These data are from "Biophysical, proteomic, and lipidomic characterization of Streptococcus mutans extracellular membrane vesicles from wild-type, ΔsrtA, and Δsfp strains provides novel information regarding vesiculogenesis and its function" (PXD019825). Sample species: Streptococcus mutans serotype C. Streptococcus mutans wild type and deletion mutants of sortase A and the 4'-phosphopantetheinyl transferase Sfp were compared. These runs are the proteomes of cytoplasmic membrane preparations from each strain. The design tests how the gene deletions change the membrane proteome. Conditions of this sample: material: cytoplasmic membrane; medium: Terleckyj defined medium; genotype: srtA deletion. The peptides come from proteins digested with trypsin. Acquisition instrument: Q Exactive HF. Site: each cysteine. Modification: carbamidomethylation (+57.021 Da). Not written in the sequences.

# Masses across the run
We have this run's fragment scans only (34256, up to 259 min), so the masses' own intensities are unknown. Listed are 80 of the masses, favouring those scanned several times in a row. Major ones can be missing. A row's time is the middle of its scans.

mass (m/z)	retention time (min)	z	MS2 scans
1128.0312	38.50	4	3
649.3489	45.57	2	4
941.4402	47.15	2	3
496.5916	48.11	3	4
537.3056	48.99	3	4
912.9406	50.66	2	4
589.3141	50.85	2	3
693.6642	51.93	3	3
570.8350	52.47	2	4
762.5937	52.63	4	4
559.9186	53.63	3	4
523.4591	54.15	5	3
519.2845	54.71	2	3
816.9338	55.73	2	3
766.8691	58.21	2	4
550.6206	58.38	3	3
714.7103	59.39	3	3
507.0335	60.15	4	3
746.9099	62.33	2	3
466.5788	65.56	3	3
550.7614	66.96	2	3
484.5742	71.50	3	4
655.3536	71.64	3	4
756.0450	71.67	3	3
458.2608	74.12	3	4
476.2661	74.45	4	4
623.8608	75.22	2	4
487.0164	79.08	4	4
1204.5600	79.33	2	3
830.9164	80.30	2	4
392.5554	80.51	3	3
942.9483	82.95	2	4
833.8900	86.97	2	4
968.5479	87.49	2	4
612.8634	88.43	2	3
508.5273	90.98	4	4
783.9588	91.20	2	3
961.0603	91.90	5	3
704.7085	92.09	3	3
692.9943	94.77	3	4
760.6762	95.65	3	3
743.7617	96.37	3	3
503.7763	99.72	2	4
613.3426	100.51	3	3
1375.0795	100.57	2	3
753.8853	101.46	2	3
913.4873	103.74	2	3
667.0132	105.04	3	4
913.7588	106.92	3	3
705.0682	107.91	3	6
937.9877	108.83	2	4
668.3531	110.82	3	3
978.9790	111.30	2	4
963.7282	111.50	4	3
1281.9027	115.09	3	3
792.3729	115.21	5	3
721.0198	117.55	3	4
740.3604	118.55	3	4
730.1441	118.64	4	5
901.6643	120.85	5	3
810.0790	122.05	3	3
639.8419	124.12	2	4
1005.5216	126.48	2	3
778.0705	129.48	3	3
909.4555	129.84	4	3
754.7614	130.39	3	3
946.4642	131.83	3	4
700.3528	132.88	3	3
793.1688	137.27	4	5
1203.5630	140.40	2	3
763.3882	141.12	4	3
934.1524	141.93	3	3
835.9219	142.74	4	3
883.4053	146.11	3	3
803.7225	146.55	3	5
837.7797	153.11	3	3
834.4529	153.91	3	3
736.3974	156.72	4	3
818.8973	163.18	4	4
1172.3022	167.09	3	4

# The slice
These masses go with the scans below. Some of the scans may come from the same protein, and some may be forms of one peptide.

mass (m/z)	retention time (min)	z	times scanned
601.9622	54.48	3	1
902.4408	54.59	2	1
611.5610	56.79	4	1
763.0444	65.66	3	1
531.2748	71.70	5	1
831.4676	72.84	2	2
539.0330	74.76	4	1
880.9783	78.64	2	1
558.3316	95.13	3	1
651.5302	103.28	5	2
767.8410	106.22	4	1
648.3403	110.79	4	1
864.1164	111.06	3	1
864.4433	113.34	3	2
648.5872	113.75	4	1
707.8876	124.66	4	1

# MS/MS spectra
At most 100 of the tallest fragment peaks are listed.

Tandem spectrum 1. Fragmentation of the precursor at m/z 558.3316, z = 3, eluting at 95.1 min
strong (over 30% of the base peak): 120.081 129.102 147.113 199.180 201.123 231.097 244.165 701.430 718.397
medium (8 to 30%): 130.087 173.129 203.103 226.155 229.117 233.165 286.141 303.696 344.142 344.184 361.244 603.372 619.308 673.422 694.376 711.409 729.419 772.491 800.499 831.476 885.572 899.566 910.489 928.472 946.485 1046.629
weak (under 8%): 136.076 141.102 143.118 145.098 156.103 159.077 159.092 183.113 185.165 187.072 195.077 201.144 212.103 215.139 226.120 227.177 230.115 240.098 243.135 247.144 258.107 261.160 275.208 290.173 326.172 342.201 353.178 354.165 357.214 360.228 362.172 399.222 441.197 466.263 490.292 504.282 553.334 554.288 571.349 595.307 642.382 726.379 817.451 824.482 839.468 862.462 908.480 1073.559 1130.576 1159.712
Best hit: DIDAVLFVVPTKVTR - 0.90
Protein: Glycerol-3-phosphate dehydrogenase [NAD(P)+] (gpsA, Q93D83)
Ions assigned: [(701.430, "y6"), (800.499, "y7"), (899.566, "y8"), (1046.629, "y9"), (1159.712, "y10"), (229.117, "b2"), (344.142, "b3"), (571.349, "y10-18^2+"), (201.123, "a2"), (286.141, "int(DAV)"), (360.228, "int(VLF)"), (399.222, "int(IDAV)"), (120.081, "F immonium")]

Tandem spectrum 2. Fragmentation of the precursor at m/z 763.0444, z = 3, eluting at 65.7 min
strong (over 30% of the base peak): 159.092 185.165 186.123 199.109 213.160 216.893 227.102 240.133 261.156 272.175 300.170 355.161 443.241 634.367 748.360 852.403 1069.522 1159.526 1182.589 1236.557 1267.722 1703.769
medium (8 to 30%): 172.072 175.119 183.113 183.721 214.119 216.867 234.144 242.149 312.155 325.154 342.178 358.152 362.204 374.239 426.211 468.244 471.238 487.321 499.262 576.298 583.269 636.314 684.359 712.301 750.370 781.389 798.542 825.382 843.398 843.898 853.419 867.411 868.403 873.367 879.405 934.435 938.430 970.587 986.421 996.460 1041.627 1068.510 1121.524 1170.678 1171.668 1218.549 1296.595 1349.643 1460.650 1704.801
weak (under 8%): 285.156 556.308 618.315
Best hit: IWGNIPEQLDEINEHHTNK - 0.99
Protein: Glycerol-3-phosphate dehydrogenase [NAD(P)+] (gpsA, Q93D83)
Ions assigned: [(261.156, "y2"), (362.204, "y3"), (499.262, "y4"), (636.314, "y5"), (879.405, "y7"), (1121.524, "y9"), (1236.557, "y10"), (1349.643, "y11"), (852.403, "y14^2+"), (300.170, "b2"), (471.238, "b4"), (618.315, "y5-18"), (1218.549, "y10-18"), (843.398, "y14-18^2+"), (843.898, "y14-17^2+"), (272.175, "a2"), (443.241, "a4"), (285.156, "int(GNI)"), (355.161, "int(PEQ)"), (358.152, "int(WGN)"), (468.244, "int(IPEQ)"), (583.269, "int(PEQLD)"), (159.092, "W immonium")]
Looks chimeric with: EKPEAGDVVILLGGK, charge 2, m/z 762.94; its peaks: y4 374.239, y5 487.321, y8 798.542, y10 970.587, y11 1041.627, y12 1170.678, y13 1267.722

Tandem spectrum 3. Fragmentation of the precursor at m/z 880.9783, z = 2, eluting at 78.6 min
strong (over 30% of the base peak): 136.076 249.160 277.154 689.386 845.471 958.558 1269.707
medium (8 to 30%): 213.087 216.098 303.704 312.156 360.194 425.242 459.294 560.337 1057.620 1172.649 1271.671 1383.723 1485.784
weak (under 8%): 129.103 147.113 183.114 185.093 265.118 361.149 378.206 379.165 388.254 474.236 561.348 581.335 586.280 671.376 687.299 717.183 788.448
Best hit: LYTNPDVIGVETAGALK - 0.99
Protein: Glycerol-3-phosphate dehydrogenase [NAD(P)+] (gpsA, Q93D83)
Ions assigned: [(147.113, "y1"), (388.254, "y4"), (459.294, "y5"), (560.337, "y6"), (689.386, "y7"), (788.448, "y8"), (845.471, "y9"), (958.558, "y10"), (1057.620, "y11"), (1172.649, "y12"), (1269.707, "y13"), (1383.723, "y14"), (277.154, "b2"), (378.206, "b3"), (129.103, "y1-18"), (671.376, "y7-18"), (360.194, "b3-18"), (474.236, "b4-18"), (687.299, "b6-17"), (249.160, "a2"), (185.093, "int(PD-28)"), (213.087, "int(PD)"), (216.098, "int(TN)"), (265.118, "int(YT)"), (312.156, "int(PDV)"), (425.242, "int(PDVI)"), (136.076, "Y immonium")]

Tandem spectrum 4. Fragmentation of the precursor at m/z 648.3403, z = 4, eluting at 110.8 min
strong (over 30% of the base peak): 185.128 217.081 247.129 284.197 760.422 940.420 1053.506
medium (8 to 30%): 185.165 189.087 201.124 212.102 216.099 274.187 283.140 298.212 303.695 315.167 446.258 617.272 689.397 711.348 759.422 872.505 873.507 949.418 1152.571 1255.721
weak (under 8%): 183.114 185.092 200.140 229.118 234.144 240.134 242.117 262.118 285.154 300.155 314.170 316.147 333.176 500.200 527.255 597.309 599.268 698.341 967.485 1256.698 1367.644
Best hit: IAVLGPGSWGTALSQVLNDNGHEVR - 0.90
Protein: Glycerol-3-phosphate dehydrogenase [NAD(P)+] (gpsA, Q93D83)
Ions assigned: [(274.187, "y2"), (597.309, "y5"), (711.348, "y6"), (940.420, "y8"), (1053.506, "y9"), (527.255, "y9^2+"), (1152.571, "y10"), (185.128, "b2"), (284.197, "b3"), (212.102, "int(GPG)"), (315.167, "int(SQV)")]

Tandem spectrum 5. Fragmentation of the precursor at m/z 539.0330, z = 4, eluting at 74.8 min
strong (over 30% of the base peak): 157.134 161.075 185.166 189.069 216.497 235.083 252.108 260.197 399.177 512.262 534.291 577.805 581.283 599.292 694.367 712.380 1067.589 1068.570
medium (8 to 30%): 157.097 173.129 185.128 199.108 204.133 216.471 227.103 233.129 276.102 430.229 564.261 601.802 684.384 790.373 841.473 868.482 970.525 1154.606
Best hit: NHFLSLVGMSPEETHTILK - 0.99
Protein: Dihydroorotate dehydrogenase (pyrD, Q8DVA1)
Ions assigned: [(260.197, "y2"), (841.473, "y7"), (970.525, "y8"), (1067.589, "y9"), (534.291, "y9^2+"), (1154.606, "y10"), (577.805, "y10^2+"), (252.108, "b2"), (399.177, "b3"), (512.262, "b4"), (599.292, "b5"), (712.380, "b6"), (868.482, "b8"), (235.083, "b2-17"), (581.283, "b5-18"), (694.367, "b6-18"), (684.384, "a6"), (157.097, "int(VG)"), (161.075, "int(GM-28)"), (189.069, "int(GM)"), (199.108, "int(PE-28)"), (227.103, "int(PE)"), (276.102, "int(GMS)")]

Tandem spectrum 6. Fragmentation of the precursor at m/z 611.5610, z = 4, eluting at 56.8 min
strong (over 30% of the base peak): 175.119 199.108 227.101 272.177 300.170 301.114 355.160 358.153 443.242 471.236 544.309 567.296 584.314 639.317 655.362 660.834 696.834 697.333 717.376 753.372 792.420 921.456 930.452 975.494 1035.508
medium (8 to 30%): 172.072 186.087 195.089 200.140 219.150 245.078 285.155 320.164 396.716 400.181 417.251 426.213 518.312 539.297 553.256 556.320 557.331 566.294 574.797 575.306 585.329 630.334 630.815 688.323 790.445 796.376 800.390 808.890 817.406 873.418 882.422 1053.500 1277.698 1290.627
Against scan 2, the neutral mass is about 156.10 Da heavier. Recurring here: scan 2's b2 and b4. Shifted by that mass: scan 2's y2 to 417.251 (y3 here), y3 to 518.312 (y4 here), y4 to 655.362 (y5 here), y5 to 792.420 (y6 here), y7 to 1035.508 (y8 here).
Best hit: IWGNIPEQLDEINEHHTNKR - 0.99
Protein: Glycerol-3-phosphate dehydrogenase [NAD(P)+] (gpsA, Q93D83)
Ions assigned: [(175.119, "y1"), (417.251, "y3"), (518.312, "y4"), (655.362, "y5"), (792.420, "y6"), (396.716, "y6^2+"), (921.456, "y7"), (1035.508, "y8"), (574.797, "y9^2+"), (639.317, "y10^2+"), (696.834, "y11^2+"), (753.372, "y12^2+"), (817.406, "y13^2+"), (930.452, "y15^2+"), (300.170, "b2"), (471.236, "b4"), (584.314, "b5"), (566.294, "y9-17^2+"), (630.815, "y10-17^2+"), (688.323, "y11-17^2+"), (808.890, "y13-17^2+"), (873.418, "y14-17^2+"), (567.296, "b5-17"), (272.177, "a2"), (443.242, "a4"), (556.320, "a5"), (172.072, "int(GN)"), (199.108, "int(PE-28)"), (227.101, "int(PE)"), (245.078, "int(DE)"), (285.155, "int(GNI)"), (355.160, "int(PEQ)"), (358.153, "int(WGN)"), (697.333, "y11^2+ iso1")]

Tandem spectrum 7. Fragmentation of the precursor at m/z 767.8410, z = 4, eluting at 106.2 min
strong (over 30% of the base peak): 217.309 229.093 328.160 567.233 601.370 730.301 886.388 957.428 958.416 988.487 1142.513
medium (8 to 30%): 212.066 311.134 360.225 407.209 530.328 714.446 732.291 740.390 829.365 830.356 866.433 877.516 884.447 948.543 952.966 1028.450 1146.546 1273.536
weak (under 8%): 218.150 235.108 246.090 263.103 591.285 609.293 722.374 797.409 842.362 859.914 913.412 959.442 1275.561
Best hit: VSTHTTIGSFDFDNCLMNAAGVYCMTR - 0.99
Protein: Dihydroorotate dehydrogenase (pyrD, Q8DVA1)
Ions assigned: [(407.209, "y3"), (567.233, "y4"), (730.301, "y5"), (829.365, "y6"), (886.388, "y7"), (957.428, "y8"), (1028.450, "y9"), (1142.513, "y10"), (1273.536, "y11"), (740.390, "b7"), (797.409, "b8"), (884.447, "b9"), (1146.546, "b11"), (609.293, "b6-18"), (722.374, "b7-18"), (866.433, "b9-18"), (235.108, "int(SF)"), (246.090, "int(MN)"), (263.103, "int(FD)")]

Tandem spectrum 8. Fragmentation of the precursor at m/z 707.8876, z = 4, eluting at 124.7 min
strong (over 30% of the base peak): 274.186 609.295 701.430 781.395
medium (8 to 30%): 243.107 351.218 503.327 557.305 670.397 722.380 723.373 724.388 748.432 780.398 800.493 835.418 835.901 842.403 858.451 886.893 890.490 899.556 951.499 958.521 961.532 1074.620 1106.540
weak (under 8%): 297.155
Against scan 1, the neutral mass is about 1155.55 Da heavier. Shared peaks include scan 1's y6, y7 and y8.
Best hit: AYHDLEDALKDIDAVLFVVPTKVTR - 0.60
Protein: Glycerol-3-phosphate dehydrogenase [NAD(P)+] (gpsA, Q93D83), if the peptide is right
Ions assigned: [(503.327, "y4"), (701.430, "y6"), (351.218, "y6^2+"), (800.493, "y7"), (899.556, "y8"), (835.418, "b15^2+")]

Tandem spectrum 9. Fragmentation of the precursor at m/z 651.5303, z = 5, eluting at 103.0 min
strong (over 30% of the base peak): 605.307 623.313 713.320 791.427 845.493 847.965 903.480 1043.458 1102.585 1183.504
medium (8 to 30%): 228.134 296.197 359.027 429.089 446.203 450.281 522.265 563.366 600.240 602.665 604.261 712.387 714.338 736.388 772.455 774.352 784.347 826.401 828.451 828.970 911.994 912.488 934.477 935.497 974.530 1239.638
Best hit: DAFEHILCGASMVQIGTALHQEGPQIFKR - 0.99
Protein: Dihydroorotate dehydrogenase (pyrD, Q8DVA1)
Ions assigned: [(450.281, "y3"), (563.366, "y4"), (845.493, "y7"), (974.530, "y8"), (1102.585, "y9"), (1239.638, "y10"), (712.387, "y12^2+"), (791.427, "y14^2+"), (847.965, "y15^2+"), (911.994, "y16^2+"), (600.240, "b5"), (713.320, "b6"), (826.401, "b7"), (1043.458, "b9"), (828.451, "y7-17"), (903.480, "y16-17^2+"), (1183.504, "b11-18"), (228.134, "int(VQ)"), (446.203, "int(SMVQ)"), (912.488, "y16^2+ iso1")]

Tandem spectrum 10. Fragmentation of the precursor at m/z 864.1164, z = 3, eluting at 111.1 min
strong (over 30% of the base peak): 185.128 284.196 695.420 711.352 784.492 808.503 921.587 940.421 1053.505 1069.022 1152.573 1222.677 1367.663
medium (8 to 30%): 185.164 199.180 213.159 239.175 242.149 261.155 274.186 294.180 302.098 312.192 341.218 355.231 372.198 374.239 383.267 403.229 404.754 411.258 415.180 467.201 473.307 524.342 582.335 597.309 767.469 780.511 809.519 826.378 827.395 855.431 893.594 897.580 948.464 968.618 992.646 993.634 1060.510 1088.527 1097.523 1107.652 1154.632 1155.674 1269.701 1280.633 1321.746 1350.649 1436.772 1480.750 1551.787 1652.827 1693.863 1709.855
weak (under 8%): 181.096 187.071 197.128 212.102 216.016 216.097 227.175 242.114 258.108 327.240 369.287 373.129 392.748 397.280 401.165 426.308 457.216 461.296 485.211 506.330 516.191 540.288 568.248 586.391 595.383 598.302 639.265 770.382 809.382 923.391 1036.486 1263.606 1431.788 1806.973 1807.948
The same neutral mass as scan 4, in a different charge state and at about the same time. Shared peaks include that scan's b2, b3, y2, y5, y6, y8, y9 and y10.
Best hit: IAVLGPGSWGTALSQVLNDNGHEVR - 0.99
Protein: Glycerol-3-phosphate dehydrogenase [NAD(P)+] (gpsA, Q93D83)
Ions assigned: [(274.186, "y2"), (403.229, "y3"), (540.288, "y4"), (597.309, "y5"), (711.352, "y6"), (826.378, "y7"), (940.421, "y8"), (1053.505, "y9"), (1152.573, "y10"), (1280.633, "y11"), (1367.663, "y12"), (1480.750, "y13"), (1551.787, "y14"), (1652.827, "y15"), (1709.855, "y16"), (855.431, "y16^2+"), (948.464, "y17^2+"), (1069.022, "y20^2+"), (1097.523, "y21^2+"), (185.128, "b2"), (284.196, "b3"), (397.280, "b4"), (923.391, "y8-17"), (1036.486, "y9-17"), (1263.606, "y11-17"), (1060.510, "y20-17^2+"), (1088.527, "y21-18^2+"), (369.287, "a4"), (185.164, "int(VL-28)"), (212.102, "int(GPG)"), (213.159, "int(VL)"), (242.114, "int(PGS)"), (341.218, "int(QVL)"), (485.211, "int(PGSWG)")]
Looks chimeric with: TNRPLLIIADDVDGEALPTLVLNK, charge 3, m/z 864.15; its peaks: b2 216.097, y2 261.155, b3 372.198, y3 374.239, y4 473.307, b5 582.335, y5 586.391, b6 695.420, y7 784.492, b7 808.503, y8 897.580, b8 921.587, y9 968.618, b10 1107.652, b11 1222.677, y12 1269.701, b12 1321.746, b13 1436.772, b16 1693.863

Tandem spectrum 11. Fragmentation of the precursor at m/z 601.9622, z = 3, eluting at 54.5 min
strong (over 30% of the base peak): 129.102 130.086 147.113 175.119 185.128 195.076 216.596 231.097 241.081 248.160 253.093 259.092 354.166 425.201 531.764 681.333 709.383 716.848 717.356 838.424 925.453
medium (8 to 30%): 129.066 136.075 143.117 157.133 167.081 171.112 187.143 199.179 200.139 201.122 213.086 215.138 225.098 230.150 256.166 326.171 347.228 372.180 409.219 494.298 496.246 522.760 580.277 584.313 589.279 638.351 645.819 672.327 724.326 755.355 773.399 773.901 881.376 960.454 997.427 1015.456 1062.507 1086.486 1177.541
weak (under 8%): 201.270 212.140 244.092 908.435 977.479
Best hit: EELAAIDHSEAGSFVTK - 0.99
Protein: Dihydroorotate dehydrogenase (pyrD, Q8DVA1)
Ions assigned: [(147.113, "y1"), (248.160, "y2"), (347.228, "y3"), (494.298, "y4"), (638.351, "y6"), (709.383, "y7"), (838.424, "y8"), (925.453, "y9"), (1062.507, "y10"), (531.764, "y10^2+"), (1177.541, "y11"), (589.279, "y11^2+"), (645.819, "y12^2+"), (681.333, "y13^2+"), (716.848, "y14^2+"), (773.399, "y15^2+"), (259.092, "b2"), (372.180, "b3"), (129.102, "y1-18"), (130.086, "y1-17"), (230.150, "y2-18"), (908.435, "y9-17"), (522.760, "y10-18^2+"), (580.277, "y11-18^2+"), (672.327, "y13-18^2+"), (241.081, "b2-18"), (354.166, "b3-18"), (425.201, "b4-18"), (496.246, "b5-18"), (231.097, "a2"), (129.066, "int(AG)"), (157.133, "int(LA-28)"), (185.128, "int(LA)"), (201.122, "int(VT)"), (225.098, "int(HS)"), (253.093, "int(DH)"), (256.166, "int(LAA)"), (717.356, "y14^2+ iso1"), (773.901, "y15^2+ iso1")]

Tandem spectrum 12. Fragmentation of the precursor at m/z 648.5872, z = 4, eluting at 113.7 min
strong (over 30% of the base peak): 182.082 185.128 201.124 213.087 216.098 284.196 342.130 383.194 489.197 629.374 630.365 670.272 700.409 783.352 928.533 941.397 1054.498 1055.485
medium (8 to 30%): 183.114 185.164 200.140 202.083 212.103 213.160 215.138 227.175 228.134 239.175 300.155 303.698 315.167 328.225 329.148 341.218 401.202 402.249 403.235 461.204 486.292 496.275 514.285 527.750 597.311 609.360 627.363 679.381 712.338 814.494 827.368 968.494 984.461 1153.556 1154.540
Compared with scan 4, the neutral mass is about 0.99 Da heavier. The peaks in common include scan 4's b2, b3 and y5. Moved by the same mass, divided by the ion's charge: scan 4's y6 to 712.338, y8 to 941.397, y9 to 1054.498, y9^2+ to 527.750, y10 to 1153.556.
Best hit: IAVLGPGSWGTALSQVLNDN[Deamidated]GHEVR - 0.90
Protein: Glycerol-3-phosphate dehydrogenase [NAD(P)+] (gpsA, Q93D83)
Ions assigned: [(403.235, "y3"), (597.311, "y5"), (712.338, "y6"), (827.368, "y7"), (941.397, "y8"), (1054.498, "y9"), (527.750, "y9^2+"), (1153.556, "y10"), (185.128, "b2"), (284.196, "b3"), (212.103, "int(GPG)"), (315.167, "int(SQV)"), (341.218, "int(QVL)")]

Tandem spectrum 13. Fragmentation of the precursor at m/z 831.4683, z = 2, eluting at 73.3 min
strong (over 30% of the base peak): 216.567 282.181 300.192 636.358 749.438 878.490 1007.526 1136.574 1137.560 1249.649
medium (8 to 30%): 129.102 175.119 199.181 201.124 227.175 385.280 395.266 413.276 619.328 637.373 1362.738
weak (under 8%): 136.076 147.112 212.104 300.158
Best hit: LSVILEEEIPNHLR - 0.99
Protein: Glycerol-3-phosphate dehydrogenase [NAD(P)+] (gpsA, Q93D83)
Ions assigned: [(175.119, "y1"), (636.358, "y5"), (749.438, "y6"), (878.490, "y7"), (1007.526, "y8"), (1136.574, "y9"), (1249.649, "y10"), (1362.738, "y11"), (201.124, "b2"), (300.192, "b3"), (413.276, "b4"), (619.328, "y5-17"), (282.181, "b3-18"), (395.266, "b4-18"), (385.280, "a4"), (199.181, "int(IL-28)"), (212.104, "int(PN)"), (227.175, "int(IL)")]

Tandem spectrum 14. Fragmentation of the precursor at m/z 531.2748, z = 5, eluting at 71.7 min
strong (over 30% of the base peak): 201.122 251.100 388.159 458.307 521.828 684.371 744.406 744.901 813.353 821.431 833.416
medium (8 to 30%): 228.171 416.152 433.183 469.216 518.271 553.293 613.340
Best hit: NGFGGIGGDYVKPTALANVHAFYKR - 0.90
Protein: Dihydroorotate dehydrogenase (pyrD, Q8DVA1)
Ions assigned: [(613.340, "y4"), (684.371, "y5"), (821.431, "y6"), (553.293, "y9^2+"), (744.406, "y13^2+"), (433.183, "b5"), (416.152, "b5-17"), (744.901, "y13^2+ iso1")]

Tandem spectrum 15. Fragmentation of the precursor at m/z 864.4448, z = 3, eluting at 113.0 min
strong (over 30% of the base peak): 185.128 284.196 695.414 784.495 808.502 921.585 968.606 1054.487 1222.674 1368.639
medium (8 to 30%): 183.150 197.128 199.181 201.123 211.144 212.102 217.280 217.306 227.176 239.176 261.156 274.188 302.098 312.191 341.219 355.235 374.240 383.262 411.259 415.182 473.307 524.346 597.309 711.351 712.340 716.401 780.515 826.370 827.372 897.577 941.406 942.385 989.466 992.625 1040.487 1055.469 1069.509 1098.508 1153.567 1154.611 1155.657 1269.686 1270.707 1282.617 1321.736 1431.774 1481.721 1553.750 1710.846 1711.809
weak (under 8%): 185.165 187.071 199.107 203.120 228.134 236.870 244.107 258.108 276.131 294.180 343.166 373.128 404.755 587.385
Same neutral mass as scan 12, in a different charge state. Recurring here: that scan's b2, b3, y5, y6, y7, y8, y9 and y10.
Best hit: IAVLGPGSWGTALSQVLNDN[Deamidated]GHEVR - 0.80; alternatively IAVLGPGSWGTALSQVLN[Deamidated]DNGHEVR - 0.15
Too few site-determining ions to place the modification firmly.
Protein: Glycerol-3-phosphate dehydrogenase [NAD(P)+] (gpsA, Q93D83)
Ions assigned under the best match: [(274.188, "y2"), (597.309, "y5"), (712.340, "y6"), (827.372, "y7"), (941.406, "y8"), (1054.487, "y9"), (1153.567, "y10"), (1368.639, "y12"), (1481.721, "y13"), (1710.846, "y16"), (1069.509, "y20^2+"), (185.128, "b2"), (284.196, "b3"), (695.414, "b8"), (212.102, "int(GPG)"), (341.219, "int(QVL)")]

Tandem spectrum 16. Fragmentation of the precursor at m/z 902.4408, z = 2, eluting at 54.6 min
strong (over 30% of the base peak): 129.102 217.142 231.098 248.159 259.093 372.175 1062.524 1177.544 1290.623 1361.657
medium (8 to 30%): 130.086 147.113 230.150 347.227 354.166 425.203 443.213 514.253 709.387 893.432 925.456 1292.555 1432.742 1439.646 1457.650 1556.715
The same neutral mass as scan 11, at another charge and at about the same time. Shared peaks include that scan's b3, y1, y2, y3, y7, y9, y10 and y11.
Best hit: EELAAIDHSEAGSFVTK - 0.99
Protein: Dihydroorotate dehydrogenase (pyrD, Q8DVA1)
Ions assigned: [(147.113, "y1"), (248.159, "y2"), (347.227, "y3"), (709.387, "y7"), (925.456, "y9"), (1062.524, "y10"), (1177.544, "y11"), (1290.623, "y12"), (1361.657, "y13"), (259.093, "b2"), (372.175, "b3"), (443.213, "b4"), (514.253, "b5"), (1457.650, "b14"), (1556.715, "b15"), (129.102, "y1-18"), (130.086, "y1-17"), (230.150, "y2-18"), (354.166, "b3-18"), (425.203, "b4-18"), (1292.555, "b13-18"), (1439.646, "b14-18"), (231.098, "a2"), (893.432, "prec-18^2+")]

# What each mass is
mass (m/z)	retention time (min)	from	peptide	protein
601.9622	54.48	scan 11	EELAAIDHSEAGSFVTK	pyrD
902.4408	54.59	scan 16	EELAAIDHSEAGSFVTK	pyrD
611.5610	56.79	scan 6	IWGNIPEQLDEINEHHTNKR	gpsA
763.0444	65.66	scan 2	IWGNIPEQLDEINEHHTNK	gpsA
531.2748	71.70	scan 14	NGFGGIGGDYVKPTALANVHAFYKR	pyrD
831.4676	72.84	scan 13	LSVILEEEIPNHLR	gpsA
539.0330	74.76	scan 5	NHFLSLVGMSPEETHTILK	pyrD
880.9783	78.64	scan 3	LYTNPDVIGVETAGALK	gpsA
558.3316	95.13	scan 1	DIDAVLFVVPTKVTR	gpsA
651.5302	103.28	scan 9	DAFEHILCGASMVQIGTALHQEGPQIFKR	pyrD
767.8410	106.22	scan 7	VSTHTTIGSFDFDNCLMNAAGVYCMTR	pyrD
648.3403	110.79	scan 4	IAVLGPGSWGTALSQVLNDNGHEVR	gpsA
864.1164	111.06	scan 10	IAVLGPGSWGTALSQVLNDNGHEVR	gpsA
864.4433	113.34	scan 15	IAVLGPGSWGTALSQVLNDN[Deamidated]GHEVR (site uncertain)	gpsA
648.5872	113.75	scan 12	IAVLGPGSWGTALSQVLNDN[Deamidated]GHEVR	gpsA
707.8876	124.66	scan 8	AYHDLEDALKDIDAVLFVVPTKVTR (uncertain)	gpsA, if the peptide is right

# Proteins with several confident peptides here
- Scans 1, 2, 3, 4, 6, 10, 12, 13 and 15: 6 peptides of Glycerol-3-phosphate dehydrogenase [NAD(P)+] (gpsA, Q93D83). These scans cover residues 6-50, 73-87, 118-131 and 178-194 of its 339 residues. Scan 8 may belong here too.
- Scans 5, 7, 9, 11, 14 and 16: 5 peptides of Dihydroorotate dehydrogenase (pyrD, Q8DVA1). These scans cover residues 2-45, 96-114, 213-237 and 255-283 of its 311 residues.